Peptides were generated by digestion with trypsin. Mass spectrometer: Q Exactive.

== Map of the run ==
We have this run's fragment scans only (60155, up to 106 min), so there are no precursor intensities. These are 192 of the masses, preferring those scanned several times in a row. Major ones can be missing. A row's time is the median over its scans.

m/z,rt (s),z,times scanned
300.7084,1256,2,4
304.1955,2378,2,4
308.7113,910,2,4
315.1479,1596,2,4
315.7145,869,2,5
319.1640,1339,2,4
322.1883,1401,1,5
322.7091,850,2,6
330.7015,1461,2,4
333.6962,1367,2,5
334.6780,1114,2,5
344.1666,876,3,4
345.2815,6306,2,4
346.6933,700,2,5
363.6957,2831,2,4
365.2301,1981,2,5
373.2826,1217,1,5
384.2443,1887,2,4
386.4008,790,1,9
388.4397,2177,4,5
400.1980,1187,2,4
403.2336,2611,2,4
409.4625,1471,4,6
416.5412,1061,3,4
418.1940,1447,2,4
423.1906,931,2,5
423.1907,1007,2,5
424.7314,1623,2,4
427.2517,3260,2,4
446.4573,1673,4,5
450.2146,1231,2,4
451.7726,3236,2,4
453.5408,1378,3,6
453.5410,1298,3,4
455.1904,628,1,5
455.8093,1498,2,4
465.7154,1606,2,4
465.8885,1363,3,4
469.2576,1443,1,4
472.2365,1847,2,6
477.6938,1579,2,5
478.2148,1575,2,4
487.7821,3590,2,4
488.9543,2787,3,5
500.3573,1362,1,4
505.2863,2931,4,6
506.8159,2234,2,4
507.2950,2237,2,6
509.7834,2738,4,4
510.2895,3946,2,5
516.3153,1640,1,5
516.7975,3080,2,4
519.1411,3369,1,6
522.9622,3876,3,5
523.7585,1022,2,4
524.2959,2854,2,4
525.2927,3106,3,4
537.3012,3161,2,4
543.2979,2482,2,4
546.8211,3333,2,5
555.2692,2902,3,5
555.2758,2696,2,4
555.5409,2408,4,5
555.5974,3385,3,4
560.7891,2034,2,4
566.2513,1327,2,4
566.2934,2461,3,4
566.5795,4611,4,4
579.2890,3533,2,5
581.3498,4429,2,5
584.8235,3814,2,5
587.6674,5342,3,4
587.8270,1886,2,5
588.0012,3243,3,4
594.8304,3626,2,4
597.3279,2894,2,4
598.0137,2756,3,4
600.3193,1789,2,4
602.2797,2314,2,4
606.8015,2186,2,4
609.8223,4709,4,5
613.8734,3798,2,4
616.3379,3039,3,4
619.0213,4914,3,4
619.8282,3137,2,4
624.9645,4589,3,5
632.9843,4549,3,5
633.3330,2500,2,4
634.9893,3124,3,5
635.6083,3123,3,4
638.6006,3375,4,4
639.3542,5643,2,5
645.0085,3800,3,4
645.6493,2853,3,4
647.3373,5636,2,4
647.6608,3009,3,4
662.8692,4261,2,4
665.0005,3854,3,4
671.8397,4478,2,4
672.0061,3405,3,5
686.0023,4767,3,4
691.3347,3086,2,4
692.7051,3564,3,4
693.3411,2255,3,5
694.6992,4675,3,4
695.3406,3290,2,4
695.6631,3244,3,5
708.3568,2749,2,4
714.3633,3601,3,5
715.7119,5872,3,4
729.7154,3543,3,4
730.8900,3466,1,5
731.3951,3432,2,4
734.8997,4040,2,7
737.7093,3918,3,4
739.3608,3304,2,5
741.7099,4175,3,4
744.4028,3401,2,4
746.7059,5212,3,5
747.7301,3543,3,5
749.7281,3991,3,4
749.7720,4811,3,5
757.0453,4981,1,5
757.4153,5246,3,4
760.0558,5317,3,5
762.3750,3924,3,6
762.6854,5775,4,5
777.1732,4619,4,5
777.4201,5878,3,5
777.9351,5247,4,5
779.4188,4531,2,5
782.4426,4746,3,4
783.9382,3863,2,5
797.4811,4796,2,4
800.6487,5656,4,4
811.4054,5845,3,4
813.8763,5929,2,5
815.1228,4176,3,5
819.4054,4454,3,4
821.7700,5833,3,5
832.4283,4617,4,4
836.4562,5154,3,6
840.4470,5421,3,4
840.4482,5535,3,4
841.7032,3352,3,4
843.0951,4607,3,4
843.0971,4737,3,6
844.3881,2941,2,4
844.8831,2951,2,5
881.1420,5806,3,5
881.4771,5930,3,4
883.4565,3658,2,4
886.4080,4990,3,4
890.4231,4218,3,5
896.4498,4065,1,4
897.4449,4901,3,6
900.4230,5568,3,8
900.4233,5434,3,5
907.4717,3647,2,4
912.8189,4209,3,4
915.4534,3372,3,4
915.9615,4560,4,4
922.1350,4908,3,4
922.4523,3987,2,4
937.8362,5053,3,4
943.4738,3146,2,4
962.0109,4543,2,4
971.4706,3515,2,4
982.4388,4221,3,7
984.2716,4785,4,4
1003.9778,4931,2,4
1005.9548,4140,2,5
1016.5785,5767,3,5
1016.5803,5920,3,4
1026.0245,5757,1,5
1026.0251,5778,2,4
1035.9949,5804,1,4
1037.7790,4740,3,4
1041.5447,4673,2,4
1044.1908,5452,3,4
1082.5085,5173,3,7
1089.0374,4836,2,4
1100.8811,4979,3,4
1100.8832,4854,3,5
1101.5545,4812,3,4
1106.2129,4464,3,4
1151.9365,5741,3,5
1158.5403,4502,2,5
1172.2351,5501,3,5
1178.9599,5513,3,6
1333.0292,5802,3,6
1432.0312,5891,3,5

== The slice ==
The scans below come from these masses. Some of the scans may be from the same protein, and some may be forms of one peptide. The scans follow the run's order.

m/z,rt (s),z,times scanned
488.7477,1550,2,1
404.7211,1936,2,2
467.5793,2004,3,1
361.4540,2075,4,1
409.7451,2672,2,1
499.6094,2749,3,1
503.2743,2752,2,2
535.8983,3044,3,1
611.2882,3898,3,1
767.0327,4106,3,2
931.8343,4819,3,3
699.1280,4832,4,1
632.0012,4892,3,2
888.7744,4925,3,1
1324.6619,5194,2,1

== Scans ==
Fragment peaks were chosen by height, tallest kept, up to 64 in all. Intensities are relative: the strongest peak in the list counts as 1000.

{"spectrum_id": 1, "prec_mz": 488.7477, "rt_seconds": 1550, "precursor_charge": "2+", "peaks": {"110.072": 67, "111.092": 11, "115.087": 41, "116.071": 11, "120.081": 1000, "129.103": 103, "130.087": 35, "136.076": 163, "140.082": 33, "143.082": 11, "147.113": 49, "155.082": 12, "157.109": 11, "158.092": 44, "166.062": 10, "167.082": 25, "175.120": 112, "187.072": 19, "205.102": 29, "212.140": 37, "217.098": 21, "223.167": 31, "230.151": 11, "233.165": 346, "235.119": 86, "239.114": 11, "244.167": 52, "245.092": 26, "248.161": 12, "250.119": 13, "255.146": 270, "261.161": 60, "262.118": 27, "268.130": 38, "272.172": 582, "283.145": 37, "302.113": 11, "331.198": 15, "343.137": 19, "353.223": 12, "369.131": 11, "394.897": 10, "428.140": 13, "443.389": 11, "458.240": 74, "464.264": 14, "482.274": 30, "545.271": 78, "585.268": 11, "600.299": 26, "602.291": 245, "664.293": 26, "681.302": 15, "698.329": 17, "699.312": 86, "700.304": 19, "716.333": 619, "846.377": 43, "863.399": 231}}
Assigned peaks: 175.12 y1; 272.17 y2; 458.24 y4; 545.27 y5; 602.29 y6; 716.33 y7; 863.40 y8; 261.16 b2; 157.11 y1-H2O; 158.09 y1-NH3; 255.15 y2-NH3; 585.27 y6-NH3; 698.33 y7-H2O; 699.31 y7-NH3; 846.38 y8-NH3; 233.17 a2; 187.07 internal GE; 262.12 internal FN; 120.08 imm(F)
Peptide candidates:
  IFNGSGEPR | very high

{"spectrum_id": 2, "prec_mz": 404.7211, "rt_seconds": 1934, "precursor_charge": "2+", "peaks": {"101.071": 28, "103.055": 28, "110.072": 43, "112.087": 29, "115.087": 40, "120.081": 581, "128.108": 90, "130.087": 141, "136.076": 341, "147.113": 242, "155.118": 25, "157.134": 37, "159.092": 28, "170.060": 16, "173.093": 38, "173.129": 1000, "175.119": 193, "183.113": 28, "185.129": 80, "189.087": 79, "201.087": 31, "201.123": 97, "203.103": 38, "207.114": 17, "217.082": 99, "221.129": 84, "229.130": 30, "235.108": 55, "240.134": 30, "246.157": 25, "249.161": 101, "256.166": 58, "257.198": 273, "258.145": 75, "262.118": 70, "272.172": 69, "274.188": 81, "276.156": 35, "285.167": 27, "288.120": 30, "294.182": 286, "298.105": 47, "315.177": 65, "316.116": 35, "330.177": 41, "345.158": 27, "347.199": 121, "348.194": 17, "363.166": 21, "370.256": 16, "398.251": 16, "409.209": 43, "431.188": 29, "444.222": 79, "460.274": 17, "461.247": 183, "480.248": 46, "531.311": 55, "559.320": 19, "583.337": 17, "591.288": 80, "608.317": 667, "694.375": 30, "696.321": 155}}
Assigned peaks: 175.12 y1; 246.16 y2; 461.25 y4; 608.32 y5; 201.12 b2; 348.19 b3; 229.13 y2-NH3; 591.29 y5-NH3; 183.11 b2-H2O; 330.18 b3-H2O; 444.22 b4-H2O; 173.13 a2; 173.09 internal TA; 262.12 internal FN; 345.16 internal FNT-H2O; 363.17 internal FNT; 112.09 imm(R-NH3); 120.08 imm(F)
Peptide candidates:
  SIFNTAR | high

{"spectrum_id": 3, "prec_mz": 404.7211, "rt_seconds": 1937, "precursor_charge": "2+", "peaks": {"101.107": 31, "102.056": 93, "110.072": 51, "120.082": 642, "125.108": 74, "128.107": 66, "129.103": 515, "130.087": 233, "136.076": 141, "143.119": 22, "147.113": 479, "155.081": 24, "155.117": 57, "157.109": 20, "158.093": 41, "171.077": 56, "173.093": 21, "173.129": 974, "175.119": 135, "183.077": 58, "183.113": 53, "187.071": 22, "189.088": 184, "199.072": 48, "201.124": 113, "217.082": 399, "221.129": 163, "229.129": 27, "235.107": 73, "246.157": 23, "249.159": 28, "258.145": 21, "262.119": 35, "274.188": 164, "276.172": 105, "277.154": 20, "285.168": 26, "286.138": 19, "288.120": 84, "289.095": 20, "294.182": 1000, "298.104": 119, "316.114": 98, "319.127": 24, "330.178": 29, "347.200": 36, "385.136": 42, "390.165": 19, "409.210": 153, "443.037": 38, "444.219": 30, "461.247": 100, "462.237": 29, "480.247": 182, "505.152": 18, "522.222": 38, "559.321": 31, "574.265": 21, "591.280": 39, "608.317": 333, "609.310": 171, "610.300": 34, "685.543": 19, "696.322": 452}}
Same precursor as scan 2 and at about the same time. The peaks in common include scan 2's b2, y1, y2, y4 and y5.
Assigned peaks: 175.12 y1; 246.16 y2; 461.25 y4; 608.32 y5; 201.12 b2; 462.24 b4; 157.11 y1-H2O; 158.09 y1-NH3; 229.13 y2-NH3; 183.11 b2-H2O; 173.13 a2; 120.08 imm(F)
Peptide candidates:
  SIFNTAR | very high

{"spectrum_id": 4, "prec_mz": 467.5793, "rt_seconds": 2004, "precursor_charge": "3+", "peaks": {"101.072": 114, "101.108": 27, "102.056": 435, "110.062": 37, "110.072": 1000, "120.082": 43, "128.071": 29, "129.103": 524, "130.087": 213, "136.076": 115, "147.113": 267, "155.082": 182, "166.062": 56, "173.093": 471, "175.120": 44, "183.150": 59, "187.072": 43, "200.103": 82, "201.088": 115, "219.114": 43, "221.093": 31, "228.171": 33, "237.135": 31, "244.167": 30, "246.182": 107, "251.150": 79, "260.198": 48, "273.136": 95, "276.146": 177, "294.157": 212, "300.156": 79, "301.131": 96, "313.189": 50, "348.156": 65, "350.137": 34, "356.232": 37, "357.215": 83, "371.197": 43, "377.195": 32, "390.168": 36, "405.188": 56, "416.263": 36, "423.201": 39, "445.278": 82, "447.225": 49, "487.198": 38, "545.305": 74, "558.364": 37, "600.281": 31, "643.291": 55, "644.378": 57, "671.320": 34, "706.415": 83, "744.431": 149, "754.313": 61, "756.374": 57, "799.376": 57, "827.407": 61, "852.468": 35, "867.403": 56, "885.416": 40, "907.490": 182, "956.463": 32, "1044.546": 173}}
Assigned peaks: 147.11 y1; 246.18 y2; 445.28 y4; 558.36 y5; 744.43 y7; 907.49 y8; 1044.55 y9; 201.09 b2; 956.46 b9; 129.10 y1-H2O; 130.09 y1-NH3; 228.17 y2-H2O; 356.23 y3-H2O; 357.22 y3-NH3; 173.09 a2; 187.07 internal EG; 200.10 internal AQ; 221.09 internal YG; 237.14 internal VH; 273.14 internal HY-CO; 294.16 internal GVH; 300.16 internal GEL; 301.13 internal HY; 313.19 internal LAQ; 350.14 internal YGE; 371.20 internal GELA; 423.20 internal EGVH; 487.20 internal HYGE; 101.07 imm(Q); 101.11 imm(K); 102.06 imm(E); 110.07 imm(H); 136.08 imm(Y)
Peptide candidates:
  AEGVHYGELAQVK | very high

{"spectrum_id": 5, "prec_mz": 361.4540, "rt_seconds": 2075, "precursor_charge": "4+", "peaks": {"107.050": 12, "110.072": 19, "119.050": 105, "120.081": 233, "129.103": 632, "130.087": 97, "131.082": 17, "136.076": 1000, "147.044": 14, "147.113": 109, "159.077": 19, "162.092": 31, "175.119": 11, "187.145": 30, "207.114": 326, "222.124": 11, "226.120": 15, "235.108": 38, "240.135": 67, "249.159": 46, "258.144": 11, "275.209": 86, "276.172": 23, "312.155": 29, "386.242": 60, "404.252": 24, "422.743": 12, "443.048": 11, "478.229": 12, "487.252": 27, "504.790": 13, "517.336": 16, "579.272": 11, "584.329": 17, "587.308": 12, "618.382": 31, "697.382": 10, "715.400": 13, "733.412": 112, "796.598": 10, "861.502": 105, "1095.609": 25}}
Assigned peaks: 147.11 y1; 275.21 y2; 404.25 y3; 517.34 y4; 618.38 y5; 733.41 y6; 861.50 y7; 504.79 y8^2+; 1095.61 y9; 129.10 y1-H2O; 130.09 y1-NH3; 386.24 y3-H2O; 715.40 y6-H2O; 422.74 y7-NH3^2+; 249.16 a2; 131.08 internal AS-CO; 159.08 internal AS; 207.11 internal YA-CO; 235.11 internal YA; 240.14 internal EK-H2O; 258.14 internal EK; 276.17 internal FK; 478.23 internal SFKD; 120.08 imm(F); 136.08 imm(Y)
Peptide candidates:
  LYASFKDTLEKK | very high

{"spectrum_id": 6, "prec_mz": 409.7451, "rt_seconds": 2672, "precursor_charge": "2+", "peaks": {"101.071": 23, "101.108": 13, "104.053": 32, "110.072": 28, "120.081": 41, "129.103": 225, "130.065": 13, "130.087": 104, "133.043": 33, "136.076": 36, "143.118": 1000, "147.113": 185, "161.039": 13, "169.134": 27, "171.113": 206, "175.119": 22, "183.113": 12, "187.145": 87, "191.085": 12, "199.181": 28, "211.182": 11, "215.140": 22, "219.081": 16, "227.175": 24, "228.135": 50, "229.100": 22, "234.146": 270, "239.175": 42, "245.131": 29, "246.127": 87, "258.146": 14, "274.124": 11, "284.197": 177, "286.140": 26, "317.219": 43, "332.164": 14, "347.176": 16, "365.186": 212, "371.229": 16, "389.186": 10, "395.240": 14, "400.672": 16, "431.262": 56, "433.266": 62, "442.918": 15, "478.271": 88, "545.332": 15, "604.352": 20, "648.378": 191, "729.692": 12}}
Assigned peaks: 147.11 y1; 234.15 y2; 365.19 y3; 478.27 y4; 648.38 y6; 171.11 b2; 228.14 b3; 129.10 y1-H2O; 130.09 y1-NH3; 347.18 y3-H2O; 143.12 a2; 191.09 internal MS-CO; 199.18 internal LI-CO; 219.08 internal MS; 227.18 internal LI; 245.13 internal IM; 284.20 internal LGL; 332.16 internal IMS; 101.11 imm(K); 104.05 imm(M)
Peptide candidates:
  GLGLIMSK | very high

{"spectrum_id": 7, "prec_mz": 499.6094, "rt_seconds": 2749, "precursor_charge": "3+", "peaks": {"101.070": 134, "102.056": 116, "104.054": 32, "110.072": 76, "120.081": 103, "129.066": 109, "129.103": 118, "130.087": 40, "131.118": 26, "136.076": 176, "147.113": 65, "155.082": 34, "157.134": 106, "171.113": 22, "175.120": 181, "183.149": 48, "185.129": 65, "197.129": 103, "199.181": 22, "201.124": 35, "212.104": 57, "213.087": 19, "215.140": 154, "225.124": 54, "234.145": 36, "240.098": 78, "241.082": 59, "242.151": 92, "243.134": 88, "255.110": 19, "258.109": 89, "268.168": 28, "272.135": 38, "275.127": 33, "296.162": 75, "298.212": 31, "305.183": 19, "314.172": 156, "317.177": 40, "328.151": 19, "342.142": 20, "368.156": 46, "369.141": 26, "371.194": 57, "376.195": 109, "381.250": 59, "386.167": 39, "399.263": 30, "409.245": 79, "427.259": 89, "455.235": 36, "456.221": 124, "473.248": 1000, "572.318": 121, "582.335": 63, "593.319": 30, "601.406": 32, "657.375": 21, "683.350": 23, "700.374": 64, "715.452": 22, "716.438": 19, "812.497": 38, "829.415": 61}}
Assigned peaks: 175.12 y1; 376.20 y3; 473.25 y4; 572.32 y5; 700.37 y6; 829.42 y7; 243.13 b2; 314.17 b3; 427.26 b4; 272.14 y2-NH3; 455.24 y4-H2O; 456.22 y4-NH3; 683.35 y6-NH3; 225.12 b2-H2O; 296.16 b3-H2O; 409.25 b4-H2O; 102.06 a1; 215.14 a2; 399.26 a4; 157.13 internal IA-CO; 185.13 internal IA; 197.13 internal VP; 240.10 internal QE-H2O; 242.15 internal IQ; 258.11 internal QE; 298.21 internal IAI; 368.16 internal QEQ-H2O; 371.19 internal IQE; 386.17 internal QEQ; 101.07 imm(Q)
Peptide candidates:
  EIAIIQEQVPSNR | very high

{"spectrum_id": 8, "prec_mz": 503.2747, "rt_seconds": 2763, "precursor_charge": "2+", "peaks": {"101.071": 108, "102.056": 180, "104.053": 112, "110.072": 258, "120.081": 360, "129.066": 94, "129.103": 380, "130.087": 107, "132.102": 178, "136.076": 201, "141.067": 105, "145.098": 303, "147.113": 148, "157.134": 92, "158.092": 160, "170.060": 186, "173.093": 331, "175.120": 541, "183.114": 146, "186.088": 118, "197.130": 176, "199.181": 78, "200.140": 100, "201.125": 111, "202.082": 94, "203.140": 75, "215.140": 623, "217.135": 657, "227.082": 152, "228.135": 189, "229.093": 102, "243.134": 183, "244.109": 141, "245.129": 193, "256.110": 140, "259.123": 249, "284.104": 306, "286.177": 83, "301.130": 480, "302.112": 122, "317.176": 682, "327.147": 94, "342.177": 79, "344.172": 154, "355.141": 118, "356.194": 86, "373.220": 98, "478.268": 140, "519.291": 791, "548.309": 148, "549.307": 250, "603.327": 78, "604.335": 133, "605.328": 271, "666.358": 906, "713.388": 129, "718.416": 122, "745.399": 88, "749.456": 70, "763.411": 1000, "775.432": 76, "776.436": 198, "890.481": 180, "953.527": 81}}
Assigned peaks: 175.12 y1; 519.29 y5; 666.36 y6; 763.41 y7; 243.13 b2; 158.09 y1-NH3; 745.40 y7-H2O; 215.14 a2; 102.06 imm(E); 120.08 imm(F)
Peptide candidates:
  IEPFGSLSR | very high

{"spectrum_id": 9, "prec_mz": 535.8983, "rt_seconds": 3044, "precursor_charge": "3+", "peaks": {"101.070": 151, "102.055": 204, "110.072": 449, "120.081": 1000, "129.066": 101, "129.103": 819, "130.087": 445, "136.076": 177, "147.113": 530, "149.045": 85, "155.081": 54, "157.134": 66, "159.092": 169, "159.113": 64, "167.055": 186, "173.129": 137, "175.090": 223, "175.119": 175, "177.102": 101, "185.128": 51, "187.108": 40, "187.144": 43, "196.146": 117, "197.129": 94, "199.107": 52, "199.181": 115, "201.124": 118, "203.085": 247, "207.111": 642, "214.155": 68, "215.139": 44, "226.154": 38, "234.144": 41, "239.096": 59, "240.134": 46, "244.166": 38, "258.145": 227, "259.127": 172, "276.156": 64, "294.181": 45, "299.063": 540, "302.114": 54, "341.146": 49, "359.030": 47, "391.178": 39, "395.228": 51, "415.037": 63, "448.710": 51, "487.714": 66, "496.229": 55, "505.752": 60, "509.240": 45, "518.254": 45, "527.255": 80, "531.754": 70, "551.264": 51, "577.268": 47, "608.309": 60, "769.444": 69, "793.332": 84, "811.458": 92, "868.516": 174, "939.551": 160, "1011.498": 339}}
Assigned peaks: 147.11 y1; 276.16 y2; 391.18 y3; 577.27 y4; 793.33 y6; 551.26 b5; 129.10 y1-H2O; 130.09 y1-NH3; 258.15 y2-H2O; 259.13 y2-NH3; 199.11 b2-NH3; 102.06 imm(E); 120.08 imm(F); 159.09 imm(W)
Peptide candidates:
  KSMGFMMSEWDEK | very high

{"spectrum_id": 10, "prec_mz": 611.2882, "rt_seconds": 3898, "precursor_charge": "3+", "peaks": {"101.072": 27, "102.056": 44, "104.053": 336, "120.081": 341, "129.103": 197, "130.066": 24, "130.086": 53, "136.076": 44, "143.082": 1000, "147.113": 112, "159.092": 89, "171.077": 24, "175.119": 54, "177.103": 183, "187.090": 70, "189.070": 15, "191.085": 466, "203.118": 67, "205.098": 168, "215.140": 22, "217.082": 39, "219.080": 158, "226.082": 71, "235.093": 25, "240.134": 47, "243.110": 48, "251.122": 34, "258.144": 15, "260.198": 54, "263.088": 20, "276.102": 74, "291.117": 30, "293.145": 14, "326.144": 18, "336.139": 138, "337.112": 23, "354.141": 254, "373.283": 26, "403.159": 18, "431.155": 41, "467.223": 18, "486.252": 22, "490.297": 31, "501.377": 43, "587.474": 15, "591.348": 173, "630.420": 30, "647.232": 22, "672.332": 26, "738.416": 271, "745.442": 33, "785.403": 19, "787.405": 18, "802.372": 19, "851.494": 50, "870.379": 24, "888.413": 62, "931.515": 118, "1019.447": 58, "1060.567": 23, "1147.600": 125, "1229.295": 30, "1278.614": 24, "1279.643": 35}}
Assigned peaks: 147.11 y1; 260.20 y2; 373.28 y3; 501.38 y4; 630.42 y5; 745.44 y6; 1060.57 y8; 1147.60 y9; 219.08 b2; 276.10 b3; 129.10 y1-H2O; 130.09 y1-NH3; 191.09 a2; 336.14 internal MGF; 403.16 internal SEW; 431.16 internal EWD; 102.06 imm(E); 104.05 imm(M); 120.08 imm(F); 159.09 imm(W)
Peptide candidates:
  SMGFMMSEWDEKLLK | very high

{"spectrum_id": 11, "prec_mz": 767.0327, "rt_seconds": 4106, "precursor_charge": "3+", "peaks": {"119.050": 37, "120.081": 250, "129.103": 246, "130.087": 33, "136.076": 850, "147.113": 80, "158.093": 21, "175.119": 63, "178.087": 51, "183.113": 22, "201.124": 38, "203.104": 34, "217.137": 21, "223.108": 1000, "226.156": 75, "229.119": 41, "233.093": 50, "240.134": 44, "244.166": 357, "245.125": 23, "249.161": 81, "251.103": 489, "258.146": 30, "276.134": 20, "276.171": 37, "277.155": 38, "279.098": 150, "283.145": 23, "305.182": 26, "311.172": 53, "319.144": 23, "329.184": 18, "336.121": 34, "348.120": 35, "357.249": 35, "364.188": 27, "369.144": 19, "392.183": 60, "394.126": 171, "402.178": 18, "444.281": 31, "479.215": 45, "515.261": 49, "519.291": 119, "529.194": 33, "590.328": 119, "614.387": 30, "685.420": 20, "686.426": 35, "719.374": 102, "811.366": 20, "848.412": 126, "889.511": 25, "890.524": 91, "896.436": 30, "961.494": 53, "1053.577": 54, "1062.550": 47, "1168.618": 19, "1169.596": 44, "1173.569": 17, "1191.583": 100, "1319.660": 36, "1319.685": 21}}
Assigned peaks: 175.12 y1; 519.29 y5; 590.33 y6; 719.37 y7; 848.41 y8; 961.49 y9; 1062.55 y10; 1191.58 y11; 1319.69 y12; 279.10 b2; 394.13 b3; 158.09 y1-NH3; 245.13 y2-NH3; 1173.57 y11-H2O; 251.10 a2; 183.11 internal SL-H2O; 201.12 internal SL; 240.13 internal KE-H2O; 249.16 internal YL-CO; 258.15 internal KE; 276.17 internal FK; 277.16 internal YL; 329.18 internal AGSL; 392.18 internal DYL; 120.08 imm(F); 136.08 imm(Y)
Peptide candidates:
  YDDYLYFKETLEEAGSLSR | very high
Probable second peptide in the scan: SYLDYGFAGLSIPK (2+, m/z 765.90): 147.11 y1; 244.17 y2; 357.25 y3; 364.19 b3; 444.28 y4; 479.22 b4; 614.39 y6; 889.51 y9

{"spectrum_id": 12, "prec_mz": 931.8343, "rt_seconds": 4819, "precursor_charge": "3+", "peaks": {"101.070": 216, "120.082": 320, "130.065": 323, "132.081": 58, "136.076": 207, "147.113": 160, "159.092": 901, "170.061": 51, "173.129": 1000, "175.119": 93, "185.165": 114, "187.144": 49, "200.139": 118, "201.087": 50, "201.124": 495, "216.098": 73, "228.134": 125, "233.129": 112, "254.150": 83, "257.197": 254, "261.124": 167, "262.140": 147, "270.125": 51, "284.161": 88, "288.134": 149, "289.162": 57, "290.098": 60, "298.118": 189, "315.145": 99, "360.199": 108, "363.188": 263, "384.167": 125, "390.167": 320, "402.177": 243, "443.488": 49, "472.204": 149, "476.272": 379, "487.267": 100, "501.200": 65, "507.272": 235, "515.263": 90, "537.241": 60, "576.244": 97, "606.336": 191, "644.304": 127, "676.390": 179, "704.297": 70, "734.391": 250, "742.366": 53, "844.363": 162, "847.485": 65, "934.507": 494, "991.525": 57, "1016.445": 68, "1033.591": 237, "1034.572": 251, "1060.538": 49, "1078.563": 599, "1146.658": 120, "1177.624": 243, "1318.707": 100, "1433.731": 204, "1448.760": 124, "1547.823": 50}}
Assigned peaks: 175.12 y1; 289.16 y3; 360.20 y4; 507.27 y5; 606.34 y6; 734.39 y7; 847.49 y8; 934.51 y9; 1033.59 y10; 1146.66 y11; 1318.71 y13; 1433.73 y14; 201.12 b2; 173.13 a2; 101.07 imm(Q); 120.08 imm(F)
Peptide candidates:
  TVFGTSLAEVNKLDGDIVSLQVFAGGR | very high
Probable second peptide in the scan: WTNIEPYEWQGTLVSSDLSILTDK (3+, m/z 932.47): 147.11 y1; 262.14 y2; 288.13 b2; 363.19 y3; 402.18 b3; 476.27 y4; 515.26 b4; 644.30 b5; 676.39 y6; 991.53 y9; 1078.56 y10; 1177.62 y11

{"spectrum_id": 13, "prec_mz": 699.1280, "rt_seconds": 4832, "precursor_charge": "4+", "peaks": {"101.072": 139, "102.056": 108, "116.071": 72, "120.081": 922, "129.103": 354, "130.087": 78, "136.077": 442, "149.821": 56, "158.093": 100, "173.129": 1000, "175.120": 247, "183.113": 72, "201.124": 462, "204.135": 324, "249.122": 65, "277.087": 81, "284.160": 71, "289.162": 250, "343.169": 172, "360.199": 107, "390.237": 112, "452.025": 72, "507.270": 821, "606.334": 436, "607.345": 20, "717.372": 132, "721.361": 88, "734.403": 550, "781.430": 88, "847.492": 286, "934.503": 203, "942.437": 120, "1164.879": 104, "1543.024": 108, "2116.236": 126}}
Same neutral mass as scan 12, at another charge and at about the same time. Shared peaks include that scan's y1, y3, y4, y5, y6, y7, y8 and y9.
Assigned peaks: 175.12 y1; 289.16 y3; 360.20 y4; 507.27 y5; 606.33 y6; 734.40 y7; 847.49 y8; 934.50 y9; 717.37 y14^2+; 201.12 b2; 158.09 y1-NH3; 343.17 y4-NH3; 183.11 b2-H2O; 173.13 a2; 101.07 imm(Q); 102.06 imm(E); 120.08 imm(F)
Peptide candidates:
  TVFGTSLAEVNKLDGDIVSLQVFAGGR | high

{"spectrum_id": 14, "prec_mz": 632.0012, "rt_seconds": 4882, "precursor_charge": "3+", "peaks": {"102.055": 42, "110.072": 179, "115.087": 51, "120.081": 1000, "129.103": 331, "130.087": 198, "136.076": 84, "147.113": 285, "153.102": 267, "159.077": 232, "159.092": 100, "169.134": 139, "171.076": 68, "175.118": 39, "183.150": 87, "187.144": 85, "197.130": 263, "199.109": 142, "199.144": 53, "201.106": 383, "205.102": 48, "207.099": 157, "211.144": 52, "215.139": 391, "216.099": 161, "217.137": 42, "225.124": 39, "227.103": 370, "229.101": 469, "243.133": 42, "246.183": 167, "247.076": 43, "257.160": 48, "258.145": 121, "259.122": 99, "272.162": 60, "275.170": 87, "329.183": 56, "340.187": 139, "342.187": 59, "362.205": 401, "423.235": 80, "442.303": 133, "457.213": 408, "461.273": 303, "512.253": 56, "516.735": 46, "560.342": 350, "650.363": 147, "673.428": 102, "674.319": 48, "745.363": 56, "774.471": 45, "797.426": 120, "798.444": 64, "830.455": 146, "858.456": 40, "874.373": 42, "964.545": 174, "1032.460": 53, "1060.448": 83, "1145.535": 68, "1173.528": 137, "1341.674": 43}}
Assigned peaks: 147.11 y1; 275.17 y2; 362.21 y3; 461.27 y4; 560.34 y5; 673.43 y6; 774.47 y7; 159.08 b2; 272.16 b3; 129.10 y1-H2O; 130.09 y1-NH3; 257.16 y2-H2O; 258.15 y2-NH3; 329.18 internal NTL; 342.19 internal IPM; 457.21 internal PMID; 120.08 imm(F)
Peptide candidates:
  TGIPMIDMFNTLVVSQK | very high

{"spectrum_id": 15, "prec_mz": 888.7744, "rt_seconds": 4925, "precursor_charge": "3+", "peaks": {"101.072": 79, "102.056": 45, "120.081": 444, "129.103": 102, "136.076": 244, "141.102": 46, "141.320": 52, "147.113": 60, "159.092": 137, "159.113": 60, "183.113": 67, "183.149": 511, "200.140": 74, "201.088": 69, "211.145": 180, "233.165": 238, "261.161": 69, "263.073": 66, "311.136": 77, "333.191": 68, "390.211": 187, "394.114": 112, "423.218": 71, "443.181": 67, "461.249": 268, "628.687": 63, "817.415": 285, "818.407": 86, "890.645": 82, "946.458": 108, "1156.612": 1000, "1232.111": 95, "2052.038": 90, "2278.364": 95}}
Assigned peaks: 147.11 y1; 333.19 y2; 390.21 y3; 461.25 y4; 817.42 y8; 946.46 y9; 1156.61 y11; 261.16 b2; 129.10 y1-H2O; 233.17 a2; 183.15 internal IP-CO; 201.09 internal EA; 211.15 internal IP; 101.07 imm(Q); 102.06 imm(E); 120.08 imm(F); 159.09 imm(W)
Peptide candidates:
  LFEAQM(+15.99)MDLSVNIPLEGALDAGWK | low
  LFEAQMM(+15.99)DLSVNIPLEGALDAGWK | low
The peaks do not settle the modification site.

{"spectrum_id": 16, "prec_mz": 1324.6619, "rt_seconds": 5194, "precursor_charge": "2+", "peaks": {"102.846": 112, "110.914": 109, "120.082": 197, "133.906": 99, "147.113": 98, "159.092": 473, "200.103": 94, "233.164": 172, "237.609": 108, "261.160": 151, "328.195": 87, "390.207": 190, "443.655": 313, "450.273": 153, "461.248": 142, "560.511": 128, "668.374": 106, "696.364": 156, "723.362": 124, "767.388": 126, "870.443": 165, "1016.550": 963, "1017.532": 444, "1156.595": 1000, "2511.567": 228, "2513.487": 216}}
Assigned peaks: 147.11 y1; 1156.60 y11; 261.16 b2; 390.21 b3; 461.25 b4; 233.16 a2; 120.08 imm(F); 159.09 imm(W)
Peptide candidates:
  LFEAQMMDLSVNIPLEGALDAGWK | low

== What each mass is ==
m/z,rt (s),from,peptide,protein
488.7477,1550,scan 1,IFNGSGEPR,atpB
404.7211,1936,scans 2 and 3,SIFNTAR,ATP-binding protein (A0A0B7GW93)
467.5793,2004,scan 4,AEGVHYGELAQVK,atpB
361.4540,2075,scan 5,LYASFKDTLEKK,atpB
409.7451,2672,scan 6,GLGLIMSK,ATP-binding protein (A0A0B7GW93)
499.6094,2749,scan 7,EIAIIQEQVPSNR,atpB
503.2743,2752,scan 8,IEPFGSLSR,atpB
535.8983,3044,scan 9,KSMGFMMSEWDEK,atpB
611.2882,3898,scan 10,SMGFMMSEWDEKLLK,atpB
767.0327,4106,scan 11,YDDYLYFKETLEEAGSLSR,atpB
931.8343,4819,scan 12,TVFGTSLAEVNKLDGDIVSLQVFAGGR,atpB
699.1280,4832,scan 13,TVFGTSLAEVNKLDGDIVSLQVFAGGR,atpB
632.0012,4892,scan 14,TGIPMIDMFNTLVVSQK,atpB
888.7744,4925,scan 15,LFEAQM(+15.99)MDLSVNIPLEGALDAGWK (site uncertain),atpB
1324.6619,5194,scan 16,LFEAQMMDLSVNIPLEGALDAGWK (uncertain),"atpB, if the peptide is right"

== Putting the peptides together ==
- Scans 1, 4, 5, 7, 8, 9, 10, 11, 12, 13, 14 and 15: 11 peptides of V-type ATP synthase beta chain (atpB, A0A0B7GT84, Treponema phagedenis). These scans cover residues 20-59, 86-94, 126-142, 178-196, 248-260, 322-330, 353-379 and 383-406 of its 431 residues. Scan 16 may belong here too.
- Scans 2, 3 and 6: 2 peptides of ATP-binding protein (FUT82_11435, A0A0B7GW93, Treponema phagedenis). These scans cover residues 105-112 and 123-129 of its 134 residues.